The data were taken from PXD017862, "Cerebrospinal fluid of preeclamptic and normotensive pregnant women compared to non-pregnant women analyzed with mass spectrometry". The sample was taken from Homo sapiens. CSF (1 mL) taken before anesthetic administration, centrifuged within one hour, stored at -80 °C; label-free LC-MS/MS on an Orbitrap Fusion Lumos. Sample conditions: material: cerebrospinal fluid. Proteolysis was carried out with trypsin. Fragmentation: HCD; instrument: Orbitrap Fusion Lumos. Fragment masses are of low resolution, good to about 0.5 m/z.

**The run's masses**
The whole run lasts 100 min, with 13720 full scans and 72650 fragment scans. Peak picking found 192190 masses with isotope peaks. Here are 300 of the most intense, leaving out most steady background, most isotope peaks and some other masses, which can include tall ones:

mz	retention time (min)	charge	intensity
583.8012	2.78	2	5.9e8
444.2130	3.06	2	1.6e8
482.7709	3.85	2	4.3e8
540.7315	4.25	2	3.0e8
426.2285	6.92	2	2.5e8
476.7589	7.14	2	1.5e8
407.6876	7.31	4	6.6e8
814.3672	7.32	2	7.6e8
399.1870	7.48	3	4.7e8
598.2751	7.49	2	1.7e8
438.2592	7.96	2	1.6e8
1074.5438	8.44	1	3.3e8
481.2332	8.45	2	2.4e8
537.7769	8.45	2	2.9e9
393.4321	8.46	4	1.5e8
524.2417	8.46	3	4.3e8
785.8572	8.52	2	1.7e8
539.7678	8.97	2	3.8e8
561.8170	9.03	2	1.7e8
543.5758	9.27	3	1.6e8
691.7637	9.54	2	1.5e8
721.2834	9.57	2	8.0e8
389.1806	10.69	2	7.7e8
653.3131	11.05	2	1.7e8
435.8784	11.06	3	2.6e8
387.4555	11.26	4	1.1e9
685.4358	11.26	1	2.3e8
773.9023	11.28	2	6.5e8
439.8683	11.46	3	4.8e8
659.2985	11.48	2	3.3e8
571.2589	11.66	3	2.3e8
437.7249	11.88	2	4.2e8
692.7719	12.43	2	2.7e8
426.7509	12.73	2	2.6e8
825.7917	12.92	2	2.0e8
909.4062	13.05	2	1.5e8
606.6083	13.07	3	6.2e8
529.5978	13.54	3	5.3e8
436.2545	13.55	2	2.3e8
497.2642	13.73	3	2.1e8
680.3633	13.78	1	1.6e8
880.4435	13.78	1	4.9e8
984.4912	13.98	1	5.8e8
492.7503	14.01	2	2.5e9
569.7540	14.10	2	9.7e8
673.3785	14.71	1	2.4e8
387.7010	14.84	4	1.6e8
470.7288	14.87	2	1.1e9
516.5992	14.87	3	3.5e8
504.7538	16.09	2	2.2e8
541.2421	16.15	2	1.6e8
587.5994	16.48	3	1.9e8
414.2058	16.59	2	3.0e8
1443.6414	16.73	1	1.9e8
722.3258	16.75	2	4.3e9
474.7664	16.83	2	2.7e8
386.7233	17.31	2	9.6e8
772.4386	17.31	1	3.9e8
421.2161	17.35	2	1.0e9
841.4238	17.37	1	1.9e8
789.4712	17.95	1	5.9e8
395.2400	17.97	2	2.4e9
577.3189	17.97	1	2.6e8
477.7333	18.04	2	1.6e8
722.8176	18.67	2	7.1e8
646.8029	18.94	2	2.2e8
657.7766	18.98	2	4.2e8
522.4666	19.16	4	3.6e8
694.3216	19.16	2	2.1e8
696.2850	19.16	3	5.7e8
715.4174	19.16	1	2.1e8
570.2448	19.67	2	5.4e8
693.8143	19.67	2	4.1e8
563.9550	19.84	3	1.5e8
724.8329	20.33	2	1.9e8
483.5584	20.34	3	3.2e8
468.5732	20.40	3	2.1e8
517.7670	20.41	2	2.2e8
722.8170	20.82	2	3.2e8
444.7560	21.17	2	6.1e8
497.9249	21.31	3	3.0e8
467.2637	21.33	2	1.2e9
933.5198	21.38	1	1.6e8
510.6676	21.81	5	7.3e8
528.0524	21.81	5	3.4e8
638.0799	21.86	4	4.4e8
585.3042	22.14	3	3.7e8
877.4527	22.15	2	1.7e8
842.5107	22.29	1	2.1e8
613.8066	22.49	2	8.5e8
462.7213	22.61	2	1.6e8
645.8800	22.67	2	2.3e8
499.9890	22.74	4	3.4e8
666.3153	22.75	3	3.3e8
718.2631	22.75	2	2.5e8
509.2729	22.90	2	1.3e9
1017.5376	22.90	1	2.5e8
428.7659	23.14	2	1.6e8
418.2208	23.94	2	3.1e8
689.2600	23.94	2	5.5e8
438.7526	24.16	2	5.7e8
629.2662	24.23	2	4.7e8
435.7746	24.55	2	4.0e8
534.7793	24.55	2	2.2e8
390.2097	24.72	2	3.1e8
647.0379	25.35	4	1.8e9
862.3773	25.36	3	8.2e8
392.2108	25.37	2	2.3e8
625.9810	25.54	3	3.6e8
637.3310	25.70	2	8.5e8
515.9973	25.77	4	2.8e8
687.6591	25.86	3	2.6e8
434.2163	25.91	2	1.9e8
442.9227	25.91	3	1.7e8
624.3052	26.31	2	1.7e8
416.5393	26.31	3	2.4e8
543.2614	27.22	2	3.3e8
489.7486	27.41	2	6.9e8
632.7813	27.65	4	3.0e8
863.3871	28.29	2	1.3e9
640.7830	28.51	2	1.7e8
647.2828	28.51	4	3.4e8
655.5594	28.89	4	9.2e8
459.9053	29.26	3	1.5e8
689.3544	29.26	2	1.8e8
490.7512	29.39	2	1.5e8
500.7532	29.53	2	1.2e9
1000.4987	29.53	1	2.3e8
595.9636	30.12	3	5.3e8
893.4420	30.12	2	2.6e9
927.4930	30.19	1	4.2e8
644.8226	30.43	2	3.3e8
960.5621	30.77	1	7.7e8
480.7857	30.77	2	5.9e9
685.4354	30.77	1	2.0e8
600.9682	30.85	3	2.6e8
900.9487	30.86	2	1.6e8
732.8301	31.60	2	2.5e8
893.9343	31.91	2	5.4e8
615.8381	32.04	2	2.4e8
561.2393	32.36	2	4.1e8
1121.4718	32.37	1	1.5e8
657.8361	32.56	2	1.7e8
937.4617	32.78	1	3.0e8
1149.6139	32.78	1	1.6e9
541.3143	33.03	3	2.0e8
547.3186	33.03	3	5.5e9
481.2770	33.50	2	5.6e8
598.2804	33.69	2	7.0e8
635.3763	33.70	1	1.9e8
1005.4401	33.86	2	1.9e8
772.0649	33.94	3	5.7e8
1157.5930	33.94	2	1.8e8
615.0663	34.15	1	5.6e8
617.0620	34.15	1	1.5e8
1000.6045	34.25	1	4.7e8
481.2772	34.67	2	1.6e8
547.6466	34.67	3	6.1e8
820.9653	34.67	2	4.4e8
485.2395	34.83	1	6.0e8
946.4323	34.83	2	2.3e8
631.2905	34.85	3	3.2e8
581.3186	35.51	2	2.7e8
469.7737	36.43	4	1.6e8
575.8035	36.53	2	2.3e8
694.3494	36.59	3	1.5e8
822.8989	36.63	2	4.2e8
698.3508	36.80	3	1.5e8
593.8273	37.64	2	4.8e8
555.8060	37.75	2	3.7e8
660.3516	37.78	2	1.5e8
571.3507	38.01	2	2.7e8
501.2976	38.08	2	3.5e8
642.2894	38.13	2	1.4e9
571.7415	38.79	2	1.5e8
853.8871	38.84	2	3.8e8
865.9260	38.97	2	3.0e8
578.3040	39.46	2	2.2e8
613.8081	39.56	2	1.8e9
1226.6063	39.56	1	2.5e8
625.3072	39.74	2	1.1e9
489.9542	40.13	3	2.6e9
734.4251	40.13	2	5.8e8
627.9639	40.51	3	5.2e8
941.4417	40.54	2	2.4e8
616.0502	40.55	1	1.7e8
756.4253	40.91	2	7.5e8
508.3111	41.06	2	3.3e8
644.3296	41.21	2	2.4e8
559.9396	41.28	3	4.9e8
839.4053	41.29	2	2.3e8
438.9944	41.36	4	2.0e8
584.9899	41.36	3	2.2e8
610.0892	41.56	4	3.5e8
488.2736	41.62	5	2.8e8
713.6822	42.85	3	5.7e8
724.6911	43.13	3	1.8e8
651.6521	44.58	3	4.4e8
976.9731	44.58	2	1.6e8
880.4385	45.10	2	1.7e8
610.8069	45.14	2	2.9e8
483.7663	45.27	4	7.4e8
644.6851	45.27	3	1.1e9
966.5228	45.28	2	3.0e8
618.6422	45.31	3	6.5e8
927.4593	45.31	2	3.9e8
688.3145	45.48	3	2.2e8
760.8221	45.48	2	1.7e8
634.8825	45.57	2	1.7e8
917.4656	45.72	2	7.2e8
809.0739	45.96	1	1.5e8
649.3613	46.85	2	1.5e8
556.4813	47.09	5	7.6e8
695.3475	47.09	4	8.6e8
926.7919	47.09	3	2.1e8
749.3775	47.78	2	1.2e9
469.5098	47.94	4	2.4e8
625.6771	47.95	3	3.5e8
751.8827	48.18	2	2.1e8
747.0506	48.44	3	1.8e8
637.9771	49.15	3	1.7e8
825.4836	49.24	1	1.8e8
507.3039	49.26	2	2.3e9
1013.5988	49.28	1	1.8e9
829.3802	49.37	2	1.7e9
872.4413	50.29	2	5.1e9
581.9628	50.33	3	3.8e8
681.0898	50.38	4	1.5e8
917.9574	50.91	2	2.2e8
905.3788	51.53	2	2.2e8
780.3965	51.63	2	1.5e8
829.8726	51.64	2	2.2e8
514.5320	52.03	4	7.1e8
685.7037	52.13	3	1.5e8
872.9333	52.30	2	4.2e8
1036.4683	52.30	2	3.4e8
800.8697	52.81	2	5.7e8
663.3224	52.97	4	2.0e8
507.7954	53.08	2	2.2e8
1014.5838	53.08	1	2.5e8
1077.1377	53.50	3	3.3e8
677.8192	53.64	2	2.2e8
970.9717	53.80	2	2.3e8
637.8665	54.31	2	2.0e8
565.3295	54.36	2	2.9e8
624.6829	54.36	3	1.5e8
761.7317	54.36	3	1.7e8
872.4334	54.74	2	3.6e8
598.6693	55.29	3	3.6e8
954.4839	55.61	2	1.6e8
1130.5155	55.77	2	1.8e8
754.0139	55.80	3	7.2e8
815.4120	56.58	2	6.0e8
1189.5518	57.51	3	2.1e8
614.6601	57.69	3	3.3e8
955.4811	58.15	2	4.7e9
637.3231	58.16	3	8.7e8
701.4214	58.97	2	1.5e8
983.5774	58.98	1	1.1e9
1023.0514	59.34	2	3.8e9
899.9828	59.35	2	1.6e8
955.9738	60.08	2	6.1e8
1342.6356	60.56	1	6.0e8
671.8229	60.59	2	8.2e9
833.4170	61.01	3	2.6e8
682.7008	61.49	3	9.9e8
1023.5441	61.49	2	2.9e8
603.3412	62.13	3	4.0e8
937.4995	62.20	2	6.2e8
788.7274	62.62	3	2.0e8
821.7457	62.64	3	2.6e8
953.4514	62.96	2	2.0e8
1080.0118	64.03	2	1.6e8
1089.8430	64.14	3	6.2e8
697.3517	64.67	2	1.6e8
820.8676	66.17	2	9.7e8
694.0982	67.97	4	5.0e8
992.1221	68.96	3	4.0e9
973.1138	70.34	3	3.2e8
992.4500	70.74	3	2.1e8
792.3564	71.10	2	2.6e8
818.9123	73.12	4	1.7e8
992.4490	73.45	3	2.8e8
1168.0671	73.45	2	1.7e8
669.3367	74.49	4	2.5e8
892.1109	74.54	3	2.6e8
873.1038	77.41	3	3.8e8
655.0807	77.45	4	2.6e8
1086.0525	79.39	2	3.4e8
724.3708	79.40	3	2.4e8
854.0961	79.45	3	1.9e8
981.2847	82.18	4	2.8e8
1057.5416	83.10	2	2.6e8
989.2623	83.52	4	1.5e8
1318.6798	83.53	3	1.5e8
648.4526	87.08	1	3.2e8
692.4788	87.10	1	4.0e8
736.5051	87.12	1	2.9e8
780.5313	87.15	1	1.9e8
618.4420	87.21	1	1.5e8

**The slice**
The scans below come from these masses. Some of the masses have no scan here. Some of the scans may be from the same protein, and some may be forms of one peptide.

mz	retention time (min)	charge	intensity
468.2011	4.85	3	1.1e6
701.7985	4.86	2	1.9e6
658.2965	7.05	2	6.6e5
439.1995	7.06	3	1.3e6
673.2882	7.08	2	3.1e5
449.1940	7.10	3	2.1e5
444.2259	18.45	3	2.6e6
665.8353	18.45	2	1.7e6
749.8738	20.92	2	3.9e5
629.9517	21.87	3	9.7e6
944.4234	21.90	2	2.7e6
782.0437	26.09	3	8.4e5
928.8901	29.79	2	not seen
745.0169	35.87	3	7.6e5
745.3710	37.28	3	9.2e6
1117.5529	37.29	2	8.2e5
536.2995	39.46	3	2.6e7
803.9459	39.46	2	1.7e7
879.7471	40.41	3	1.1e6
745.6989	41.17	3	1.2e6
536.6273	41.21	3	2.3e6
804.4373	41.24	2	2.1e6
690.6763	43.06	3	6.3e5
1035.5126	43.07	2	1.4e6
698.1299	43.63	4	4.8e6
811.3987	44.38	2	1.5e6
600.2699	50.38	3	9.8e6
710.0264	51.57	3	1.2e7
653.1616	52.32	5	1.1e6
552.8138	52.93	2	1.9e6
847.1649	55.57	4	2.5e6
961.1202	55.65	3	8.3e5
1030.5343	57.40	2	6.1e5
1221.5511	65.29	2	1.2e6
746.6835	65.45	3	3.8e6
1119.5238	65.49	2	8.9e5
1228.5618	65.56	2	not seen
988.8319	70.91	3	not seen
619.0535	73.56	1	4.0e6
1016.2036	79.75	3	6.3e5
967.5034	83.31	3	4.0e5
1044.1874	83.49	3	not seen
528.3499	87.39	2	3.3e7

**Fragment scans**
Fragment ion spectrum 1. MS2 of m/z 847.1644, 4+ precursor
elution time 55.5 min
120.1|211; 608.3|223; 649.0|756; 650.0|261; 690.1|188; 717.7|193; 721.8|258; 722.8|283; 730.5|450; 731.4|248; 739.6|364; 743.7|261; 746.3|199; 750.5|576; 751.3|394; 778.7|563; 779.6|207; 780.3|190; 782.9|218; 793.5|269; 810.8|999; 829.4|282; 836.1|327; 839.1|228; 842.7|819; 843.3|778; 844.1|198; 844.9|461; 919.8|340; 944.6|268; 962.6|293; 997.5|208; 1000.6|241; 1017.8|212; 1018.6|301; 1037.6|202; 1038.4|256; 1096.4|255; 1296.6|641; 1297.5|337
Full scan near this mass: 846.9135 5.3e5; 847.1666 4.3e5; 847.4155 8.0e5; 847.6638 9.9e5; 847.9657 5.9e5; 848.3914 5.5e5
Peptide matches:
  LGAN(+0.98)GSHIPQTSSVFSIEVYPEDHSELQSVR isolated at M+1 (85%)
  another sequence or form (15%)
Source protein: Dystroglycan 1 (DAG1, Q14118)
Peaks accounted for:
- F immonium, 120.1
- y11 2+, 649.0
- y12 2+, 730.5
- y13 2+, 780.3
- prec-H2O 4+, 842.7
- y16 2+, 944.6
- y17 2+, 1017.8
- y11, 1296.6
- y11 M+1, 1297.5

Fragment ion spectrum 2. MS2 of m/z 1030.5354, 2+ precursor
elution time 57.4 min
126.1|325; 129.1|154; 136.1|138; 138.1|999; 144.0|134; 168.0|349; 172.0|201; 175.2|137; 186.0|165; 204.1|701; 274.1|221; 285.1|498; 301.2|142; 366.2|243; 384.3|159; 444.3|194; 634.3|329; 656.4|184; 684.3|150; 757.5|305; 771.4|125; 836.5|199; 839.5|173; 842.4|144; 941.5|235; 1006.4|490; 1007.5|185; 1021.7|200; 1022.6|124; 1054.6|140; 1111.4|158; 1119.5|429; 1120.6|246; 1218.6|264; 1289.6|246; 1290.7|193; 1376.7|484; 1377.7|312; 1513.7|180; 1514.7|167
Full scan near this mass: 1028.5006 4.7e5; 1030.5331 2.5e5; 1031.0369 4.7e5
Peptide matches:
  GNLVYHSAVLGISDLMSQR (99%)
Source protein: Repulsive guidance molecule B (RGMB, Q6NW40)
Peaks accounted for:
- Y immonium, 136.1
- a2, 144.0
- b2, 172.0
- y1, 175.2
- b3, 285.1
- b4-H2O, 366.2
- b4, 384.3
- y5, 634.3
- a6 or b13 2+, 656.4
- b6, 684.3
- y14 2+, 757.5
- b7, 771.4
- y7, 836.5
- b8, 842.4
- b9, 941.5
- y9, 1006.4
- y9 M+1, 1007.5
- prec-H2O 2+, 1021.7
- b10, 1054.6
- b11, 1111.4
- y10, 1119.5
- y10 M+1, 1120.6
- y11, 1218.6
- y12, 1289.6
- y12 M+1, 1290.7
- y13, 1376.7
- y13 M+1, 1377.7
- y14, 1513.7
- y14 M+1, 1514.7

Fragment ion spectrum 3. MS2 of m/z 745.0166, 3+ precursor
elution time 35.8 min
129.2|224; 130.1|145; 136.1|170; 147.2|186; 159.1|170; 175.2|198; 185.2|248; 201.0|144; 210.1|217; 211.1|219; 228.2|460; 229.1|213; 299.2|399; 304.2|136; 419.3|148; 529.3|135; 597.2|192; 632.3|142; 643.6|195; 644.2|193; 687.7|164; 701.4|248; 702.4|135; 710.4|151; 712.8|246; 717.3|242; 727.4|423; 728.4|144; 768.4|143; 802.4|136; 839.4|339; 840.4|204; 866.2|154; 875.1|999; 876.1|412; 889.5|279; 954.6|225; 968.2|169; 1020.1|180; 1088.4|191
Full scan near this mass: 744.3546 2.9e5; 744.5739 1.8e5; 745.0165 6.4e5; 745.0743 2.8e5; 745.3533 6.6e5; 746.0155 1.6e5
Peptide matches:
  VQAWPGYTLETANTQC(+57.02)HEK (90%)
Source protein: Repulsive guidance molecule B (RGMB, Q6NW40)
Peaks accounted for:
- y1-H2O, 129.2
- Y immonium, 136.1
- y1, 147.2
- W immonium, 159.1
- b2-H2O, 210.1
- b2-NH3, 211.1
- b2, 228.2
- b3, 299.2
- y5, 701.4
- y5 M+1, 702.4
- b7 or y6, 802.4
- y15 2+, 875.1
- y16 2+, 968.2
- y9, 1088.4

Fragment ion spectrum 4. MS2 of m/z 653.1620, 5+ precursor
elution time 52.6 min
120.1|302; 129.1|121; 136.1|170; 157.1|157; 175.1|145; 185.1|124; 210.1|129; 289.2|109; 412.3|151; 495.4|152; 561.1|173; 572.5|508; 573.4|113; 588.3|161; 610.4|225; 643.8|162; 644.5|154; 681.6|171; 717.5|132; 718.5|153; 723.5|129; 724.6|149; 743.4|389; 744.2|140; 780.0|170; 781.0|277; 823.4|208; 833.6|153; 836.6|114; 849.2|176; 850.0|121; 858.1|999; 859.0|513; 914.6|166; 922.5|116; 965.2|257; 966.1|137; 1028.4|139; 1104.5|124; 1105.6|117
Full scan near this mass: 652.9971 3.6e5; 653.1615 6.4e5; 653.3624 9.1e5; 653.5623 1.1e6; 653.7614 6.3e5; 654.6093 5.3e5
Peptide matches:
  IAGDAPLQGVLGGALTIPCHVHYLRPPPSRR (90%)
Source protein: Brevican core protein (BCAN, Q96GW7)
Peaks accounted for:
- Y immonium, 136.1
- a2 or y1-H2O, 157.1
- y1, 175.1
- b2, 185.1
- b9 2+, 412.3
- a7 or y15 3+, 610.4
- y16 3+, 643.8
- y17 3+, 681.6
- y20 3+, 743.4
- y21 3+, 781.0
- b9, 823.4
- y14 2+, 858.1
- y15 2+, 914.6
- b10, 922.5
- y16 2+, 965.2

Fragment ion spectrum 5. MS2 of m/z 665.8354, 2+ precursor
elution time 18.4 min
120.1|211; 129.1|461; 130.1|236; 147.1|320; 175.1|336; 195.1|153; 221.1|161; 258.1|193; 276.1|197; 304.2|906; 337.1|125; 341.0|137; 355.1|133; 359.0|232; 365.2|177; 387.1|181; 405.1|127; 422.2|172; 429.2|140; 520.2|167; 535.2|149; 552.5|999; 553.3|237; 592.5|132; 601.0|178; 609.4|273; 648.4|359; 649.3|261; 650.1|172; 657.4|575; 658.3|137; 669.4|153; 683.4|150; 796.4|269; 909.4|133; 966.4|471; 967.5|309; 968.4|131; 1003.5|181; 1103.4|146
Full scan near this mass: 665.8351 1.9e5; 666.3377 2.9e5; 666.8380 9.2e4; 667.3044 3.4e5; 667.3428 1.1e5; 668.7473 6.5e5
Peptide matches:
  INHGILYDEEK (99%)
Source protein: Complement factor H-related protein 1 (CFHR1, Q03591) (or a close relative)
Peaks accounted for:
- y1-H2O, 129.1
- y1, 147.1
- y2-H2O, 258.1
- y2, 276.1
- a3, 337.1
- b3, 365.2
- y3-H2O, 387.1
- b4-NH3 or y3, 405.1
- b4, 422.2
- y4, 520.2
- b5, 535.2
- y9 2+, 552.5
- y10 2+, 609.4
- b6, 648.4
- y5, 683.4
- y6, 796.4
- y7, 909.4
- y8, 966.4
- y8 M+1, 967.5
- y9, 1103.4

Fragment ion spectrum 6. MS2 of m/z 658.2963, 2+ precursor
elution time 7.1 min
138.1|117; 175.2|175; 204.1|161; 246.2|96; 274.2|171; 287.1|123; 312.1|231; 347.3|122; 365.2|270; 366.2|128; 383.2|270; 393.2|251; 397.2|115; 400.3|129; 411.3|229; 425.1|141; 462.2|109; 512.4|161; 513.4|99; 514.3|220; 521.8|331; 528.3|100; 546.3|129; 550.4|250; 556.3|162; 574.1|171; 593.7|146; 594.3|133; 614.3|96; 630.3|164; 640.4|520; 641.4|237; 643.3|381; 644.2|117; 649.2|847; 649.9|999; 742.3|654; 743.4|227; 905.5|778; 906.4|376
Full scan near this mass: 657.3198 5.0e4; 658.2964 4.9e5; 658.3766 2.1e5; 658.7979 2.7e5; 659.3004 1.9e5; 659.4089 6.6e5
Peptide matches:
  ESGHYVEMHAR (99%)
Source protein: Repulsive guidance molecule B (RGMB, Q6NW40)
Peaks accounted for:
- y1, 175.2
- y2, 246.2
- b3, 274.2
- y3-H2O, 365.2
- y3, 383.2
- b4-H2O, 393.2
- b4, 411.3
- y4, 514.3
- y8 2+, 521.8
- y9 2+, 550.4
- b5-H2O, 556.3
- b5, 574.1
- y5, 643.3
- y5 M+1, 644.2
- prec-H2O 2+, 649.2
- y6, 742.3
- y6 M+1, 743.4
- y7, 905.5
- y7 M+1, 906.4

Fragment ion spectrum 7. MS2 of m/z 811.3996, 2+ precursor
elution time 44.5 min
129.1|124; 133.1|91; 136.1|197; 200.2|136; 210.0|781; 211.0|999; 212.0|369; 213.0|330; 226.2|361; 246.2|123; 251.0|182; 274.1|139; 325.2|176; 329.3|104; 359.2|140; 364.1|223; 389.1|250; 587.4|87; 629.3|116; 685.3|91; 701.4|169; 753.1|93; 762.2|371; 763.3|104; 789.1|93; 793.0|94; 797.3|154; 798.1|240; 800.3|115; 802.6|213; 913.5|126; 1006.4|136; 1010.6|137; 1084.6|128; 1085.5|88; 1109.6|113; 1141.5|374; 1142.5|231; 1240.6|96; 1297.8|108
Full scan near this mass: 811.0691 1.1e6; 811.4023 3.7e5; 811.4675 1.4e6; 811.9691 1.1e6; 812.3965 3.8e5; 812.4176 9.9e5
Peptide matches:
  YSMVGGNLVIN(+0.98)NPDK (45%)
  YSMVGGNLVINN(+0.98)PDK (45%)
Source protein: Contactin-1 (CNTN1, Q12860)
Fragments explained for the first candidate:
- y1-H2O, 129.1
- b2, 251.0
- y3, 359.2
- b3-H2O, 364.1
- y6, 701.4
- y7, 800.3
- prec-H2O 2+, 802.6
- y8, 913.5
- y9-NH3, 1010.6
- y10, 1084.6
- y10 M+1, 1085.5
- y11, 1141.5
- y11 M+1, 1142.5
- y12, 1240.6

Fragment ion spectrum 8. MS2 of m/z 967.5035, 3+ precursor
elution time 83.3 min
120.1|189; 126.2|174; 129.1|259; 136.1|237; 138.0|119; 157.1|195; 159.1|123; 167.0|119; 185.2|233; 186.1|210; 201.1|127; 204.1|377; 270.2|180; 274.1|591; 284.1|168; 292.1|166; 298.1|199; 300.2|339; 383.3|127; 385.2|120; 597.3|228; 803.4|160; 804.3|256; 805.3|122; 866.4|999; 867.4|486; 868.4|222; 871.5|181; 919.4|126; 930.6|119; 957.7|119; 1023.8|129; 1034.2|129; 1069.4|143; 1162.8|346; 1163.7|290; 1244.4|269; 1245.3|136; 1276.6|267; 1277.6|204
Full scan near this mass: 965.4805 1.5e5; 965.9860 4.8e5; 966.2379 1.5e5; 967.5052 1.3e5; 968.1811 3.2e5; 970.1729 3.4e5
Peptide matches:
  ALDIYSAVDDASHEKELIEALQEVLK isolated at M+1 (60%)
  another sequence or form (40%)
Source protein: Cocaine- and amphetamine-regulated transcript protein (CARTPT, Q16568), if the peptide is right
Peaks accounted for:
- y1-H2O, 129.1
- Y immonium, 136.1
- a2, 157.1
- b2-H2O, 167.0
- b2, 185.2
- b3, 300.2
- a4, 385.2
- y16 2+, 919.4
- b9-H2O, 930.6
- y18 2+, 1034.2
- y21 2+, 1162.8
- y22 2+, 1244.4

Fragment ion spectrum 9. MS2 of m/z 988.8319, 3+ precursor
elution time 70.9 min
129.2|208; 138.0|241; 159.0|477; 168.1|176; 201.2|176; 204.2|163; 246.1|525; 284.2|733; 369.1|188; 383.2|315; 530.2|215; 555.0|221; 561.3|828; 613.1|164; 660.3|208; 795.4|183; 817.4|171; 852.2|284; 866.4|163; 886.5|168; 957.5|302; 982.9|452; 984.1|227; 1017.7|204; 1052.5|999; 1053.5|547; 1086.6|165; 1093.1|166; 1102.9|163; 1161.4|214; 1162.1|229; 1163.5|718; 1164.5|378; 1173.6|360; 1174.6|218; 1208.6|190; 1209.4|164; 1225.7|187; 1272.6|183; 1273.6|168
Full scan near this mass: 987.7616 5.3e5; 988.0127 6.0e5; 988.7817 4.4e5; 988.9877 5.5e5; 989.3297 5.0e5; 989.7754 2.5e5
Peptide matches:
  ITWLEGTEASLSC(+57.02)VAHGVPPPDVIC(+57.02)VR isolated at M+1 (85%)
  another sequence or form (15%)
Source protein: Intercellular adhesion molecule 5 (ICAM5, Q9UMF0)
Peaks accounted for:
- W immonium, 159.0
- b3 2+, 201.2
- b3-H2O, 383.2
- y4-NH3, 530.2
- prec-H2O 3+, 982.9
- y19 2+, 1017.7
- y9, 1052.5
- b21-H2O 2+, 1093.1
- y22 2+, 1161.4
- a11, 1173.6
- y11, 1208.6
- y23 2+, 1225.7

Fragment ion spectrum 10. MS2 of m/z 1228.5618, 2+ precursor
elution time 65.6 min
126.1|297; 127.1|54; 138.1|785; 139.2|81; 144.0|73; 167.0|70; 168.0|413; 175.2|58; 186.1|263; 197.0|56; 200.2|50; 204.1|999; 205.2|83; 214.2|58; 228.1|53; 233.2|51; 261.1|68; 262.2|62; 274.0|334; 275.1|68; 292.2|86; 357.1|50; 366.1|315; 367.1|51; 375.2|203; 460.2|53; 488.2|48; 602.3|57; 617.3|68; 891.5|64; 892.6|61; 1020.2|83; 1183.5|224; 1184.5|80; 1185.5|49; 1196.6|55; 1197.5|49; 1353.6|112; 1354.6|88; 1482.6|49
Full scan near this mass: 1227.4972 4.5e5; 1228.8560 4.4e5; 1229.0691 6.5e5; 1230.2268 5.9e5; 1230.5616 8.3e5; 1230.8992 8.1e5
Peptide matches:
  IFNIQ(+0.98)LEDEGIYEC(+57.02)EAENIR (85%)
  another sequence or form (15%)
Source protein: Contactin-1 (CNTN1, Q12860)
Peaks accounted for:
- y1, 175.2
- a2, 233.2
- b2, 261.1
- b3-H2O, 357.1
- b3, 375.2
- a4, 460.2
- b4, 488.2
- y5, 602.3
- b5, 617.3
- y7, 891.5
- y9, 1183.5
- y9 M+1, 1184.5
- y11, 1353.6
- y11 M+1, 1354.6
- y12, 1482.6

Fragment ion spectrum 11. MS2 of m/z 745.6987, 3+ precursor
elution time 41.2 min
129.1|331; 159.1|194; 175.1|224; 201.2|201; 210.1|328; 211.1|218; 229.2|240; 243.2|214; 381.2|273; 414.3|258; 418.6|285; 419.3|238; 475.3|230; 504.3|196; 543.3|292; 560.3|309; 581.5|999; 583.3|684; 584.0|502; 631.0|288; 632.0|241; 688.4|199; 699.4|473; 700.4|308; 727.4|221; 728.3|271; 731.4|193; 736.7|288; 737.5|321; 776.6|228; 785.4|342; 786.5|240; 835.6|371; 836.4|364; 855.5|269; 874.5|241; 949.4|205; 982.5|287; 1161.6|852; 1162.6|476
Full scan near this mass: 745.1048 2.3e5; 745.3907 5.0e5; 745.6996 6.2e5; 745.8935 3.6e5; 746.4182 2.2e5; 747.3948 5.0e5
Peptide matches:
  LGC(+57.02)SLNQ(+0.98)NSVPDIHGVEAPAR (20%)
  LGC(+57.02)SLN(+0.98)QNSVPDIHGVEAPAR (15%)
  another sequence or form (65%)
Source protein: Dystroglycan 1 (DAG1, Q14118), if the peptide is right
Fragments explained for the first candidate:
- y1, 175.1
- y2-NH3, 229.2
- y4, 414.3
- y8 2+, 418.6
- y9 2+, 475.3
- y5, 543.3
- y11 2+, 581.5
- y12 2+, 631.0
- y7, 699.4
- y14 2+, 731.4
- y8, 836.4
- y9, 949.4
- y11, 1161.6
- y11 M+1, 1162.6

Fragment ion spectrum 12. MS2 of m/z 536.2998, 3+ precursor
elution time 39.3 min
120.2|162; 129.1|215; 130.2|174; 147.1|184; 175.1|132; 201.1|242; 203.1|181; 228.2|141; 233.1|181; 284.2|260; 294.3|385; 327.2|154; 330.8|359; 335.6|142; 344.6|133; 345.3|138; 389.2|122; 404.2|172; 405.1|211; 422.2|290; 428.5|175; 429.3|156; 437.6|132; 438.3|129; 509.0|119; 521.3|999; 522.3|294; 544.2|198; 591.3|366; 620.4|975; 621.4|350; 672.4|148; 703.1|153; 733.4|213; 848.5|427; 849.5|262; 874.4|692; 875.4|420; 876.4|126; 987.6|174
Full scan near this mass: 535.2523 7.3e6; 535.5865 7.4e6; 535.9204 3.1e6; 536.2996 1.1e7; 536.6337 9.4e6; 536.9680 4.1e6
Peptide matches:
  TTKPYPADIVVQFK (99%)
Source protein: Contactin-1 (CNTN1, Q12860)
Peaks accounted for:
- F immonium, 120.2
- y1-H2O, 129.1
- y1, 147.1
- a2, 175.1
- b2, 203.1
- y2, 294.3
- b6 2+, 344.6
- y3-H2O, 404.2
- y3-NH3, 405.1
- y3, 422.2
- b8 2+, 437.6
- y9 2+, 509.0
- y4, 521.3
- y4 M+1, 522.3
- b10 2+, 544.2
- b5, 591.3
- y5, 620.4
- y5 M+1, 621.4
- y12 2+, 703.1
- y6, 733.4
- y7, 848.5
- y7 M+1, 849.5
- b8, 874.4
- b8 M+1, 875.4
- b9, 987.6

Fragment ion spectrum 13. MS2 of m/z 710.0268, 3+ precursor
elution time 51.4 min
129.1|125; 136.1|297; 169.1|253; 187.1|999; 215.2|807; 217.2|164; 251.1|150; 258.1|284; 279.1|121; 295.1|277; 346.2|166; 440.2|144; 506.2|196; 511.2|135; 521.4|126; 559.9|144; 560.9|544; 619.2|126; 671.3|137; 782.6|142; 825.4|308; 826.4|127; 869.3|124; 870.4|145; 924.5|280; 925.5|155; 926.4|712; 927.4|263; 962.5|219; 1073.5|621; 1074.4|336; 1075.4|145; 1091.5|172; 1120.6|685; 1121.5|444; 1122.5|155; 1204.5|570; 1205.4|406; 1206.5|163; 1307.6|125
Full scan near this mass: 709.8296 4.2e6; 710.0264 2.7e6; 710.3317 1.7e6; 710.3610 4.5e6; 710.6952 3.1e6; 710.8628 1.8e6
Peptide matches:
  EGAMSAQLGYPVVGWHIANK (90%)
Source protein: Dystroglycan 1 (DAG1, Q14118)
Peaks accounted for:
- y1-H2O, 129.1
- Y immonium, 136.1
- b2-H2O, 169.1
- b2, 187.1
- b3, 258.1
- y10 2+, 560.9
- y12 2+, 671.3
- y7, 825.4
- y7 M+1, 826.4
- y16 2+, 870.4
- y8, 924.5
- y8 M+1, 925.5
- y18-H2O 2+, 962.5
- y10, 1120.6
- y10 M+1, 1121.5
- b12, 1204.5
- b12 M+1, 1205.4

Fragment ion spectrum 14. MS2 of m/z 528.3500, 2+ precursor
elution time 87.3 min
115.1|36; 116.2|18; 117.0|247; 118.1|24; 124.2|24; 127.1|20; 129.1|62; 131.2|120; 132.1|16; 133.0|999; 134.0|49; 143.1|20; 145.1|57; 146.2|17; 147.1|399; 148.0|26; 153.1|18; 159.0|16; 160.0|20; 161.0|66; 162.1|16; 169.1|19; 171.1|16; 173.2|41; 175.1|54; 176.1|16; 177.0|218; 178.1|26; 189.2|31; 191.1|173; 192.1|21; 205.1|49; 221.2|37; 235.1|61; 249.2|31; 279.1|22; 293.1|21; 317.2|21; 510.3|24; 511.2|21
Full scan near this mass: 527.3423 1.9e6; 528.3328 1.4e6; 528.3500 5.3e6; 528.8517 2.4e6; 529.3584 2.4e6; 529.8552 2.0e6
Peptide matches: unassigned

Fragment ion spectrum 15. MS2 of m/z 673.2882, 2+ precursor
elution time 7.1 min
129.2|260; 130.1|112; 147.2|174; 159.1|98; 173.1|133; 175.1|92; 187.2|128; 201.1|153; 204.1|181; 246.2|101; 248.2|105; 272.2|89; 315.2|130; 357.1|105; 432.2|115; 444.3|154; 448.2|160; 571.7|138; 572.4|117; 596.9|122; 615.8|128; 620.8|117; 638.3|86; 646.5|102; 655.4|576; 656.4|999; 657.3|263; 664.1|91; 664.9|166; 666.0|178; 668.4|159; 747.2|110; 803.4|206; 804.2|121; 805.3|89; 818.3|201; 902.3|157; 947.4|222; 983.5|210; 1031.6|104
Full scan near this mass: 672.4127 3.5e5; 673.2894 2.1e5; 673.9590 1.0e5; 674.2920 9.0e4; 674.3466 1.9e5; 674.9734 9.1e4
Peptide matches:
  DAQEVHCDEATK (99%)
Source protein: Biotinidase (BTD, P43251)
Peaks accounted for:
- y1-H2O, 129.2
- y1, 147.2
- a2, 159.1
- b2, 187.2
- y2, 248.2
- b3, 315.2
- b4, 444.3
- y4, 448.2
- y11 2+, 615.8
- y7, 803.4
- y7 M+1, 804.2
- y8, 902.3
- y9, 1031.6

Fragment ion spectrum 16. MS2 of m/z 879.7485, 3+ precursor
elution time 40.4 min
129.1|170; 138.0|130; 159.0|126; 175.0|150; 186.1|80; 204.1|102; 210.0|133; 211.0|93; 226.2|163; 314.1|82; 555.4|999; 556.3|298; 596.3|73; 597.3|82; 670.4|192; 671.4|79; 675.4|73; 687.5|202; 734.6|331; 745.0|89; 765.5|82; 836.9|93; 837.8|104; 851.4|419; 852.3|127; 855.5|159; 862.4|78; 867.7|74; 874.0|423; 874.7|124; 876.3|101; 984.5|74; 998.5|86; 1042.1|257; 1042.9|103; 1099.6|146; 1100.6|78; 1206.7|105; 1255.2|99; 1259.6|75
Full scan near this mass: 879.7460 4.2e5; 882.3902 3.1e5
Peptide matches:
  KPSQ(+0.98)LSSFSWDNC(+57.02)DEGKDPAVIR (80%)
  KPSQLSSFSWDNC(+57.02)DEGKDPAVIR isolated at M+1 (10%)
  another sequence or form (10%)
Source protein: Ganglioside GM2 activator (GM2A, P17900)
Fragments explained for the first candidate:
- W immonium, 159.0
- y1, 175.0
- b2, 226.2
- y5, 555.4
- y5 M+1, 556.3
- y6, 670.4
- y6 M+1, 671.4
- y12 2+, 687.5
- y13 2+, 745.0
- y14 2+, 837.8
- y8, 855.5
- prec-H2O 3+, 874.0
- b8, 876.3
- y9, 984.5
- y17 2+, 998.5
- y18 2+ or b18 2+, 1042.1
- y10, 1099.6
- y10 M+1, 1100.6
- y21 2+, 1206.7
- y22 2+, 1255.2
- y11, 1259.6

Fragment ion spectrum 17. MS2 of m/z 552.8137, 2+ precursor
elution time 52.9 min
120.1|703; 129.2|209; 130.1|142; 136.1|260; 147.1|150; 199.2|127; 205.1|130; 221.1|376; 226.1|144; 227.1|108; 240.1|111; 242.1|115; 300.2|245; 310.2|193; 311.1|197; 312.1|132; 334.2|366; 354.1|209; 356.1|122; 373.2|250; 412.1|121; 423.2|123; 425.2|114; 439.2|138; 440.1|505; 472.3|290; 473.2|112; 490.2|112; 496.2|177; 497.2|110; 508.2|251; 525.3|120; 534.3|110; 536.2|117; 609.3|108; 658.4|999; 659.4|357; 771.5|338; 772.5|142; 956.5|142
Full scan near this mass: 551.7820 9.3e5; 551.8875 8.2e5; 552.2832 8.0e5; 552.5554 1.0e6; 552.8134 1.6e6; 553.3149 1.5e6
Peptide matches:
  YGLIWVPTR (99%)
Source protein: Putative transmembrane protein INAFM1 (INAFM1, C9JVW0)
Peaks accounted for:
- b2, 221.1
- b3, 334.2
- y3-NH3, 356.1
- y3, 373.2
- y4, 472.3
- y4 M+1, 473.2
- y5, 658.4
- y5 M+1, 659.4
- y6, 771.5
- y6 M+1, 772.5

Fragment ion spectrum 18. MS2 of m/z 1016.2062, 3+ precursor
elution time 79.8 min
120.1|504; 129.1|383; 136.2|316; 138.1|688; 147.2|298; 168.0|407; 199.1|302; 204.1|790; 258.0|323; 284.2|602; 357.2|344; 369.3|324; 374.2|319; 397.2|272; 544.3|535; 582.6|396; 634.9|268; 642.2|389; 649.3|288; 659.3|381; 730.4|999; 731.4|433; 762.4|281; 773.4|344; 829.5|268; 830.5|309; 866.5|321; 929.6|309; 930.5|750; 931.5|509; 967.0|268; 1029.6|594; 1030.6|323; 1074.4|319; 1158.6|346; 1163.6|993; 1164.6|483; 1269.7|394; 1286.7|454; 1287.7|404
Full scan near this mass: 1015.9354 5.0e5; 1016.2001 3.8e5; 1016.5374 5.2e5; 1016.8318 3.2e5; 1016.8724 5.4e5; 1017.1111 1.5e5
Peptide matches:
  VVESAYLNLSSEQNLIQEVTVGEGLNLK (90%)
Source protein: Macrophage colony-stimulating factor 1 receptor (CSF1R, P07333)
Peaks accounted for:
- y1-H2O, 129.1
- Y immonium, 136.2
- y1, 147.2
- b2, 199.1
- y3, 374.2
- b4-H2O, 397.2
- y5, 544.3
- y12-H2O 2+, 634.9
- b6, 649.3
- y7, 730.4
- y7 M+1, 731.4
- b7, 762.4
- y8, 829.5
- y9, 930.5
- y9 M+1, 931.5
- y10, 1029.6
- y10 M+1, 1030.6
- y11, 1158.6
- b11, 1163.6
- b11 M+1, 1164.6
- y12, 1286.7
- y12 M+1, 1287.7

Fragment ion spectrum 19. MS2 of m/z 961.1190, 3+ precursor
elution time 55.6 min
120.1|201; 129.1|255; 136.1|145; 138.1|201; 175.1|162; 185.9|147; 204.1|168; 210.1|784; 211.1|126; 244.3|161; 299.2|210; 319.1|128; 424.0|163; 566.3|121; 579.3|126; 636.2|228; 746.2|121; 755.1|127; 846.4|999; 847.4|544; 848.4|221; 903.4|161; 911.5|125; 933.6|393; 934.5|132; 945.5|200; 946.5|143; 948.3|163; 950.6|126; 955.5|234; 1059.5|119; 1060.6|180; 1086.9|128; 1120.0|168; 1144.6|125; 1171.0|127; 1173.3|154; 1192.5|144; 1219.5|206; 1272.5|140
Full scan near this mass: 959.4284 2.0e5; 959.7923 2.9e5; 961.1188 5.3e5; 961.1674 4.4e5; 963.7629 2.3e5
Peptide matches:
  YYLVHQEPLENFQC(+57.02)NVPLGMESGR isolated at M+1 (85%)
  another sequence or form (15%)
Source protein: Neuropilin-2 (NRP2, O60462)
Peaks accounted for:
- F immonium, 120.1
- Y immonium, 136.1
- y1, 175.1
- a2, 299.2
- y3, 319.1
- y8 2+, 424.0
- y5, 579.3
- y6, 636.2
- y8, 846.4
- y8 M+1, 847.4
- b14 2+, 911.5
- b7, 933.6
- b7 M+1, 934.5
- y9, 945.5
- y9 M+1, 946.5
- y10, 1059.5
- y11, 1219.5
- b10 or b21-H2O 2+, 1272.5

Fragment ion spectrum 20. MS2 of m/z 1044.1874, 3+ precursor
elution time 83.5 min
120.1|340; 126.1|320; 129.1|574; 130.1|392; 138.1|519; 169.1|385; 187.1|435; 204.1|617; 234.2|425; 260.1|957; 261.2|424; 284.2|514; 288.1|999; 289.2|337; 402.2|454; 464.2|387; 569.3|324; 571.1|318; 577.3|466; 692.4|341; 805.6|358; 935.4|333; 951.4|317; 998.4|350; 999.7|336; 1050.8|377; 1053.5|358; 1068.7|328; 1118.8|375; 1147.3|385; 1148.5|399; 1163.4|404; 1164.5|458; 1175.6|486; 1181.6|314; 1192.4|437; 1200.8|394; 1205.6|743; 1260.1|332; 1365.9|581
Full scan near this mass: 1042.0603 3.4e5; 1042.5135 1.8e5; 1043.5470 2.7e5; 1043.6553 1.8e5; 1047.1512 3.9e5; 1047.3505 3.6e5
Peptide matches:
  TWNPNGLLVFSHFADNLGNVEIDLTESK (90%)
Source protein: Contactin-associated protein-like 2 (CNTNAP2, Q9UHC6)
Peaks accounted for:
- F immonium, 120.1
- y2, 234.2
- a2, 260.1
- b2, 288.1
- b3, 402.2
- y4, 464.2
- y5, 577.3
- y6, 692.4
- y7, 805.6
- y17 2+, 951.4
- y19 2+, 1068.7
- b21 2+, 1163.4
- y23 2+, 1260.1

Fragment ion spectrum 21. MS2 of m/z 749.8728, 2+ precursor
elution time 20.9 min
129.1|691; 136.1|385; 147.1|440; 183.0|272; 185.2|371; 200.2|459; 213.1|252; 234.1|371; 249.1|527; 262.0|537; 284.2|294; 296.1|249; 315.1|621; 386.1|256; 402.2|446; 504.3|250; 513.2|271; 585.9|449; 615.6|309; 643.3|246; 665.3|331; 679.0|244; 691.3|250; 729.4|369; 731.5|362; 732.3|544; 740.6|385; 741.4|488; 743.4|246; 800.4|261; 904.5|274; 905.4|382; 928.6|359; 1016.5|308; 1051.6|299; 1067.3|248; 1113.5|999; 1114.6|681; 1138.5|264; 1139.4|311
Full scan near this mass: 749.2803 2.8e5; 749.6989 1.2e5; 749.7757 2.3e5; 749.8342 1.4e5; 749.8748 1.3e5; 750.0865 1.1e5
Peptide matches:
  AQDAPSEAPTEVGVK (99%)
Source protein: Contactin-1 (CNTN1, Q12860)
Peaks accounted for:
- y1-H2O, 129.1
- y1, 147.1
- b2-NH3, 183.0
- b2, 200.2
- b3, 315.1
- b4, 386.1
- y4, 402.2
- y5-H2O, 513.2
- y7, 729.4
- prec-H2O 2+, 740.6
- y8, 800.4
- y10, 1016.5
- y11, 1113.5
- y11 M+1, 1114.6

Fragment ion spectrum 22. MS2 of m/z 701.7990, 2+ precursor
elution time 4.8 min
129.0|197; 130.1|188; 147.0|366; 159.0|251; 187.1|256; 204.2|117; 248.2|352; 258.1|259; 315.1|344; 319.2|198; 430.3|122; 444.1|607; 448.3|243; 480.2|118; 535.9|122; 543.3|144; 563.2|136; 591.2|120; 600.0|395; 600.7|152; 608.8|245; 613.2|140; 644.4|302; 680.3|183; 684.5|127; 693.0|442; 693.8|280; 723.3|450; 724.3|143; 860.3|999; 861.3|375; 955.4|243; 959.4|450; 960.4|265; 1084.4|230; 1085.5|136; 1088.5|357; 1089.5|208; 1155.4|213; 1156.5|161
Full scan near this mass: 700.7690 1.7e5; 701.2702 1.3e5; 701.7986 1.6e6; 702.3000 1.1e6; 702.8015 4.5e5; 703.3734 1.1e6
Against scan 15, the neutral mass is about 57.02 Da heavier. Recurring here: that scan's b2, b3, b4, y1, y2 and y4. Moved by the same mass, divided by the ion's charge: scan 15's y7 to 860.3, y8 to 959.4, y9 to 1088.5, y11 2+ to 644.4.
Peptide matches:
  DAQEVHC(+57.02)DEATK (99%)
Source protein: Biotinidase (BTD, P43251)
Peaks accounted for:
- y1-H2O, 129.0
- y1, 147.0
- a2, 159.0
- b2, 187.1
- y2, 248.2
- b3, 315.1
- y3, 319.2
- b4, 444.1
- y4, 448.3
- y8 2+, 480.2
- y9-H2O 2+, 535.9
- b5, 543.3
- y5, 563.2
- y10 2+, 608.8
- y11 2+, 644.4
- b6, 680.3
- prec-H2O 2+, 693.0
- y6, 723.3
- y6 M+1, 724.3
- y7, 860.3
- y7 M+1, 861.3
- b8, 955.4
- y8, 959.4
- y8 M+1, 960.4
- b9, 1084.4
- b9 M+1, 1085.5
- y9, 1088.5
- y9 M+1, 1089.5
- b10, 1155.4
- b10 M+1, 1156.5

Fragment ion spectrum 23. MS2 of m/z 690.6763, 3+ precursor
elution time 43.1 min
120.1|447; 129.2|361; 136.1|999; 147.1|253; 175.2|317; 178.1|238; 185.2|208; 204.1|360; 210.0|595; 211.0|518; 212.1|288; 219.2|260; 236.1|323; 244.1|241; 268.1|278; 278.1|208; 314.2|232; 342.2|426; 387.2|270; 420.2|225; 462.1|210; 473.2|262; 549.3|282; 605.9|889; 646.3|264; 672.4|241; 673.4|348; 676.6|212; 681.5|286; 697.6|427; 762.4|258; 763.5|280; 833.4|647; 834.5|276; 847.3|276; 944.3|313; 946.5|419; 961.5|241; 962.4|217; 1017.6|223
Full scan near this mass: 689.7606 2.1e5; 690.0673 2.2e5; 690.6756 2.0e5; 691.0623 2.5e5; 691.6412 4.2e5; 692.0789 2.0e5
Peptide matches:
  FVSQTNGNLYIANVEASDK (99%)
Source protein: Contactin-1 (CNTN1, Q12860)
Peaks accounted for:
- F immonium, 120.1
- y1-H2O, 129.2
- Y immonium, 136.1
- y1, 147.1
- y3 2+, 175.2
- a2, 219.2
- y2-H2O, 244.1
- y4, 420.2
- b4, 462.1
- y5, 549.3
- y13 2+, 697.6
- y7, 762.4
- y8, 833.4
- y8 M+1, 834.5
- y9, 946.5
- b9, 961.5

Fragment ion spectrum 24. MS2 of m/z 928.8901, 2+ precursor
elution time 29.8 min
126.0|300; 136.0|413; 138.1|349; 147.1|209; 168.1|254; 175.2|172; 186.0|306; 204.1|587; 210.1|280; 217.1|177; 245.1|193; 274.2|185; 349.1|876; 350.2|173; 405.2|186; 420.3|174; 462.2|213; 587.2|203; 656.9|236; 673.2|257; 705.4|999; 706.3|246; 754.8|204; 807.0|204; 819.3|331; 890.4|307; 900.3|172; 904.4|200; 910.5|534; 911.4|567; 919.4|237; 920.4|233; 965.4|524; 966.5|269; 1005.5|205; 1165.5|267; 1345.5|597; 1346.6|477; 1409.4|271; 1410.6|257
Peptide matches:
  YGQVPM(+15.99)C(+57.02)DAGEQC(+57.02)AVR (99%)
Source protein: Cocaine- and amphetamine-regulated transcript protein (CARTPT, Q16568)
Peaks accounted for:
- y1, 175.2
- y2, 274.2
- b3, 349.1
- b3 M+1, 350.2
- a4, 420.3
- y11 2+, 656.9
- y12 2+, 705.4
- y13 2+, 754.8
- y7, 819.3
- y8, 890.4
- y9, 1005.5
- y10, 1165.5
- y12, 1409.4
- y12 M+1, 1410.6

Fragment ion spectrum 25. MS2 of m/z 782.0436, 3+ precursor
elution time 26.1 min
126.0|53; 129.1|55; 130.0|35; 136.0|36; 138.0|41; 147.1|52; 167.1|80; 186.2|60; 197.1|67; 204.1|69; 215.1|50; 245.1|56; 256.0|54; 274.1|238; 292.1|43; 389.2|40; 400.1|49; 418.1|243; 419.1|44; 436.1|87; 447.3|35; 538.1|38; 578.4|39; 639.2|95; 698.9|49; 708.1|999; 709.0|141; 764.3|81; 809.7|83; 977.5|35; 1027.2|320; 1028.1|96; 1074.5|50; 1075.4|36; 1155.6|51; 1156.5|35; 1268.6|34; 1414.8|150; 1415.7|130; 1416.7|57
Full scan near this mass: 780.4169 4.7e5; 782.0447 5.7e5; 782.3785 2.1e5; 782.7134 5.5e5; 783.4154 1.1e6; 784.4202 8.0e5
Peptide matches:
  HTSKDNRKPELDSLM(+15.99)EGGEGK (90%)
Peaks accounted for:
- y1-H2O, 129.1
- y1, 147.1
- y3 2+, 167.1
- y2-H2O, 186.2
- y2, 204.1
- b4-H2O, 436.1
- y5, 447.3

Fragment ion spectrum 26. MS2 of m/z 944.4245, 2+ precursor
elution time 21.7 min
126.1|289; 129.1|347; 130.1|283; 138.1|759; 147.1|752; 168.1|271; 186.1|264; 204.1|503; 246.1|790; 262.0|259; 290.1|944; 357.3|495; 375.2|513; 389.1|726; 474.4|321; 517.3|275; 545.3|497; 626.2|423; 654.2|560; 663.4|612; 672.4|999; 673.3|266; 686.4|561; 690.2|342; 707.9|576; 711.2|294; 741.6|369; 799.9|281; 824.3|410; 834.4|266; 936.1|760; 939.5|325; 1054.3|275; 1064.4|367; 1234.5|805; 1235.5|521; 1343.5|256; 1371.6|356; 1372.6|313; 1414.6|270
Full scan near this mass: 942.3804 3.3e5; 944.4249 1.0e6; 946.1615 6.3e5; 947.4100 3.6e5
Peptide matches:
  C(+57.02)EVQHGIDDSSDAVEVK (99%)
Source protein: Brevican core protein (BCAN, Q96GW7)
Peaks accounted for:
- y1-H2O, 129.1
- y1, 147.1
- y2, 246.1
- a2, 262.0
- b2, 290.1
- y3, 375.2
- b3, 389.1
- y4, 474.4
- b4, 517.3
- y5, 545.3
- a5, 626.2
- b5, 654.2
- b12 2+, 672.4
- y13 2+, 686.4
- b13 2+, 707.9
- b6, 711.2
- y15 2+, 799.9
- b7, 824.3
- y8, 834.4
- b8, 939.5
- b9, 1054.3
- y10, 1064.4
- y12, 1234.5
- y12 M+1, 1235.5
- b12, 1343.5
- y13, 1371.6
- y13 M+1, 1372.6
- b13, 1414.6

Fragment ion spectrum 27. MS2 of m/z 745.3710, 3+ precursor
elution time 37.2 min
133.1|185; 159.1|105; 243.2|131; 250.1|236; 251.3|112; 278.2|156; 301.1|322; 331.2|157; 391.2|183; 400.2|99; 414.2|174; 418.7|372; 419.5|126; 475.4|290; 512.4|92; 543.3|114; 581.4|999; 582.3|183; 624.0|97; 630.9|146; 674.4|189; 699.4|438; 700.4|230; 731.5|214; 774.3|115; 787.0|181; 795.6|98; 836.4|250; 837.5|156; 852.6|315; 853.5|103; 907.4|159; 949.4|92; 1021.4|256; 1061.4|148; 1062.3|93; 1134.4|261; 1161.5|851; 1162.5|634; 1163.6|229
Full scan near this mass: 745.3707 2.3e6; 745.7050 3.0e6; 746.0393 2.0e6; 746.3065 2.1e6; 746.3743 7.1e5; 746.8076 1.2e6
Peptide matches:
  LGC(+57.02)SLNQNSVPDIHGVEAPAR (99%)
Source protein: Dystroglycan 1 (DAG1, Q14118)
Peaks accounted for:
- b3, 331.2
- b4-H2O, 400.2
- y4, 414.2
- y8 2+, 418.7
- y9 2+, 475.4
- y5, 543.3
- y11 2+, 581.4
- y12 2+, 630.9
- y13 2+, 674.4
- y7, 699.4
- y7 M+1, 700.4
- y14 2+, 731.5
- y15 2+, 795.6
- y8, 836.4
- y8 M+1, 837.5
- y16 2+, 852.6
- y9, 949.4
- b20-H2O 2+, 1021.4
- y20 2+, 1061.4
- y11, 1161.5
- y11 M+1, 1162.5

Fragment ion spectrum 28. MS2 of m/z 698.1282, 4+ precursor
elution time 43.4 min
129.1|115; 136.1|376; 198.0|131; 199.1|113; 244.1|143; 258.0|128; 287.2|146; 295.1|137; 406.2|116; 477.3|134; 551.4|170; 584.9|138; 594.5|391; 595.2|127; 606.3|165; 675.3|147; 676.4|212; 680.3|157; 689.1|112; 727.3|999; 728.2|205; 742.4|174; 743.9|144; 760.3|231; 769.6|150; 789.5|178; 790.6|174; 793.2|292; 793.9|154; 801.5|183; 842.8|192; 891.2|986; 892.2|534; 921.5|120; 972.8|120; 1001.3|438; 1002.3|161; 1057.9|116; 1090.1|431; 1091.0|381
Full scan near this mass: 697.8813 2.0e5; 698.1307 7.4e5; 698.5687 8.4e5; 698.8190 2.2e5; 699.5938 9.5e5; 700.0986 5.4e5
Peptide matches:
  EGAMSAQLGYPVVGWHIANKKPPLPK isolated at M+1 (80%)
  another sequence or form (20%)
Source protein: Dystroglycan 1 (DAG1, Q14118), if the peptide is right
Peaks accounted for:
- y1-H2O, 129.1
- Y immonium, 136.1
- y2, 244.1
- b3, 258.0
- y5, 551.4
- y16 3+, 594.5
- b7, 675.3
- y13 2+, 743.9
- a8, 760.3
- y7-H2O, 789.5
- y14 2+, 793.2
- y15 2+ or b16 2+, 842.8
- y16 2+, 891.2
- y8, 921.5
- y17 2+, 972.8
- y18 2+, 1001.3
- y19 2+, 1057.9

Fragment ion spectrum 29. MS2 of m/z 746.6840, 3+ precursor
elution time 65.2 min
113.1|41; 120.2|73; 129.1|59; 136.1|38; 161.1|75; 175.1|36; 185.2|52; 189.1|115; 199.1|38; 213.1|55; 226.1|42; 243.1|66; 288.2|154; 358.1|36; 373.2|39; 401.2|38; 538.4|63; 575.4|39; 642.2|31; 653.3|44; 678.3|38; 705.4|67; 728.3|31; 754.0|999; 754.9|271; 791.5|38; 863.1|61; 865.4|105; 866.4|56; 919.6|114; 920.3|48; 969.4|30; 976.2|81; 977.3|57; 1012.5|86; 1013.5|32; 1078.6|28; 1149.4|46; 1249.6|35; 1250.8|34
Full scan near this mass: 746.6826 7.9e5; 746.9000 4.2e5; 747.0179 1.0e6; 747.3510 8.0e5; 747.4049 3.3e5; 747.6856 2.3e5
Peptide matches:
  MVLLC(+57.02)DPPYHFPDDLSYR (99%)
Source protein: Contactin-1 (CNTN1, Q12860)
Peaks accounted for:
- F immonium, 120.2
- Y immonium, 136.1
- y1, 175.1
- y4, 538.4
- y9 2+, 575.4
- y5, 653.3
- b11-H2O 2+, 678.3
- y11 2+, 705.4
- y12 2+, 754.0
- y7, 865.4
- y7 M+1, 866.4
- y8, 1012.5
- y8 M+1, 1013.5
- y9, 1149.4

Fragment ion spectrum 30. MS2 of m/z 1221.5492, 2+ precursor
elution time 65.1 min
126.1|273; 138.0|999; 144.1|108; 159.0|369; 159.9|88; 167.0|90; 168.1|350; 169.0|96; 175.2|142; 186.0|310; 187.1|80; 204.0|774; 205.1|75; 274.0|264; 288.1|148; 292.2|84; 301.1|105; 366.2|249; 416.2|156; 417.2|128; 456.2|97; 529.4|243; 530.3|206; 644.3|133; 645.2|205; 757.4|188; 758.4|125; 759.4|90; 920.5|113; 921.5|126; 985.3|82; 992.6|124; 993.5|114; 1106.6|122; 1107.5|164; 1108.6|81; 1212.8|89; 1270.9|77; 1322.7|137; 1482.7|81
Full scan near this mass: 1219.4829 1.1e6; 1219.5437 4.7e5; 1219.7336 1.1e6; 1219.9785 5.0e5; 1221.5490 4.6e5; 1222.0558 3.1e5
Peptide matches:
  SLWNGDTGEC(+57.02)TDNAYIDIQ(+0.98)LR (95%)
Source protein: Kininogen-1 (KNG1, P01042)
Peaks accounted for:
- W immonium, 159.0
- y1, 175.2
- y2, 288.1
- y3, 417.2
- y4, 530.3
- y5 or a6, 645.2
- b7-NH3, 757.4
- y6, 758.4
- y7, 921.5
- y8, 992.6
- y9, 1106.6
- prec-H2O 2+, 1212.8
- y11, 1322.7
- y12, 1482.7

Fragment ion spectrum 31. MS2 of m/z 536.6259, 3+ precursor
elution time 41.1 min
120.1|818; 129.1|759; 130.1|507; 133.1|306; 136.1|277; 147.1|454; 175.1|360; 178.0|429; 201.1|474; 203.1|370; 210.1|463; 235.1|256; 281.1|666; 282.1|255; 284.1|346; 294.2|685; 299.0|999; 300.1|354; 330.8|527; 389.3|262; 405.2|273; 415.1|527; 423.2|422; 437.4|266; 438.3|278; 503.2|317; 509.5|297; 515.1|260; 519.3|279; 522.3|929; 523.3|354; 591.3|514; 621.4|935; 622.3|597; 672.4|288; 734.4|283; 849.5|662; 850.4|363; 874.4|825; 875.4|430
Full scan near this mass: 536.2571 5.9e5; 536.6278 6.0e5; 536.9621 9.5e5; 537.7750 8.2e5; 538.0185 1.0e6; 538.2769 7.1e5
Relative to scan 12, this peptide measures about 0.98 Da heavier. Shared peaks include that scan's b2, b5, b8, y1 and y2.
Peptide matches:
  TTKPYPADIVVQ(+0.98)FK (99%)
Source protein: Contactin-1 (CNTN1, Q12860)
Peaks accounted for:
- F immonium, 120.1
- y1-H2O, 129.1
- Y immonium, 136.1
- y1, 147.1
- a2, 175.1
- b2, 203.1
- y2, 294.2
- y3-H2O, 405.2
- y3, 423.2
- y13 3+, 503.2
- y9 2+, 509.5
- y4, 522.3
- y4 M+1, 523.3
- b5, 591.3
- y5, 621.4
- y6, 734.4
- y7, 849.5
- y7 M+1, 850.4
- b8, 874.4
- b8 M+1, 875.4

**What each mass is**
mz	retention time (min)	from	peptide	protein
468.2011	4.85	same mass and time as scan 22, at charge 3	DAQEVHC(+57.02)DEATK	BTD
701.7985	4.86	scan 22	DAQEVHC(+57.02)DEATK	BTD
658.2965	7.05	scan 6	ESGHYVEMHAR	RGMB
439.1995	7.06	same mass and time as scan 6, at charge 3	ESGHYVEMHAR	RGMB
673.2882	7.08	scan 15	DAQEVHCDEATK	BTD
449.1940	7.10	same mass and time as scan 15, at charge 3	DAQEVHCDEATK	BTD
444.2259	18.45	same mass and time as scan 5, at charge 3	INHGILYDEEK	CFHR1 (or a close relative)
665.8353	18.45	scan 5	INHGILYDEEK	CFHR1 (or a close relative)
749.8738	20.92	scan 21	AQDAPSEAPTEVGVK	CNTN1
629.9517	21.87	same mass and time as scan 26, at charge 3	C(+57.02)EVQHGIDDSSDAVEVK	BCAN
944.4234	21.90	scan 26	C(+57.02)EVQHGIDDSSDAVEVK	BCAN
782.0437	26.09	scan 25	HTSKDNRKPELDSLM(+15.99)EGGEGK	-
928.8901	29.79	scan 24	YGQVPM(+15.99)C(+57.02)DAGEQC(+57.02)AVR	CARTPT
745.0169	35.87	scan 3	VQAWPGYTLETANTQC(+57.02)HEK	RGMB
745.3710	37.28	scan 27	LGC(+57.02)SLNQNSVPDIHGVEAPAR	DAG1
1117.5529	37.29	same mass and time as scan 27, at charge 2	LGC(+57.02)SLNQNSVPDIHGVEAPAR	DAG1
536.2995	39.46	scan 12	TTKPYPADIVVQFK	CNTN1
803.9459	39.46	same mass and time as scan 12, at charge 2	TTKPYPADIVVQFK	CNTN1
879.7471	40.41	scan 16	KPSQ(+0.98)LSSFSWDNC(+57.02)DEGKDPAVIR (uncertain)	GM2A
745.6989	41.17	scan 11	LGC(+57.02)SLNQ(+0.98)NSVPDIHGVEAPAR (only a guess)	DAG1, if the peptide is right
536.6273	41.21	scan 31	TTKPYPADIVVQ(+0.98)FK	CNTN1
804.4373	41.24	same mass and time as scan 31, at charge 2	TTKPYPADIVVQ(+0.98)FK	CNTN1
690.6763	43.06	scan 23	FVSQTNGNLYIANVEASDK	CNTN1
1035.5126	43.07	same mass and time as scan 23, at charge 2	FVSQTNGNLYIANVEASDK	CNTN1
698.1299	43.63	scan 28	EGAMSAQLGYPVVGWHIANKKPPLPK isolated at M+1 (uncertain)	DAG1, if the peptide is right
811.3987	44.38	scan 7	YSMVGGNLVIN(+0.98)NPDK (site uncertain)	CNTN1
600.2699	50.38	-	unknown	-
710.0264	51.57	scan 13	EGAMSAQLGYPVVGWHIANK	DAG1
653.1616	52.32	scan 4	IAGDAPLQGVLGGALTIPCHVHYLRPPPSRR	BCAN
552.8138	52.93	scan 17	YGLIWVPTR	INAFM1
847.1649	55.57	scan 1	LGAN(+0.98)GSHIPQTSSVFSIEVYPEDHSELQSVR isolated at M+1	DAG1
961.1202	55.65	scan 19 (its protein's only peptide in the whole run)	YYLVHQEPLENFQC(+57.02)NVPLGMESGR isolated at M+1	NRP2 (rests on one peptide)
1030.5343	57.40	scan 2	GNLVYHSAVLGISDLMSQR	RGMB
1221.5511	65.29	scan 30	SLWNGDTGEC(+57.02)TDNAYIDIQ(+0.98)LR	KNG1
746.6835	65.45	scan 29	MVLLC(+57.02)DPPYHFPDDLSYR	CNTN1
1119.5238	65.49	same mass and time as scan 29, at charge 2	MVLLC(+57.02)DPPYHFPDDLSYR	CNTN1
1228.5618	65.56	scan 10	IFNIQ(+0.98)LEDEGIYEC(+57.02)EAENIR	CNTN1
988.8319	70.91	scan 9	ITWLEGTEASLSC(+57.02)VAHGVPPPDVIC(+57.02)VR isolated at M+1	ICAM5
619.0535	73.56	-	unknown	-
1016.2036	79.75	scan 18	VVESAYLNLSSEQNLIQEVTVGEGLNLK	CSF1R
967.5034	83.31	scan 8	ALDIYSAVDDASHEKELIEALQEVLK isolated at M+1 (uncertain)	CARTPT, if the peptide is right
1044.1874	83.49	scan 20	TWNPNGLLVFSHFADNLGNVEIDLTESK	CNTNAP2
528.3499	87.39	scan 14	likely a PEG-type polymer or detergent, in a series 44.026 Da apart in neutral mass	-

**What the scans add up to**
- Scans 1, 13 and 27: 3 peptides of Dystroglycan 1 (DAG1, Q14118). These scans cover residues 138-168 and 262-302 of its 895 residues. Scans 11 and 28 may belong here too.
- Scans 2, 3 and 6: 3 peptides of Repulsive guidance molecule B (RGMB, Q6NW40). These scans cover residues 101-119, 264-274 and 343-361 of its 437 residues.
- Scans 4 and 26: 2 peptides of Brevican core protein (BCAN, Q96GW7). These scans cover residues 39-69 and 137-153 of its 911 residues.
- Scans 7, 10, 12, 21, 23, 29 and 31: 6 peptides of Contactin-1 (CNTN1, Q12860). These scans cover residues 91-105, 154-171, 188-206, 236-249, 297-316 and 804-818 of its 1018 residues.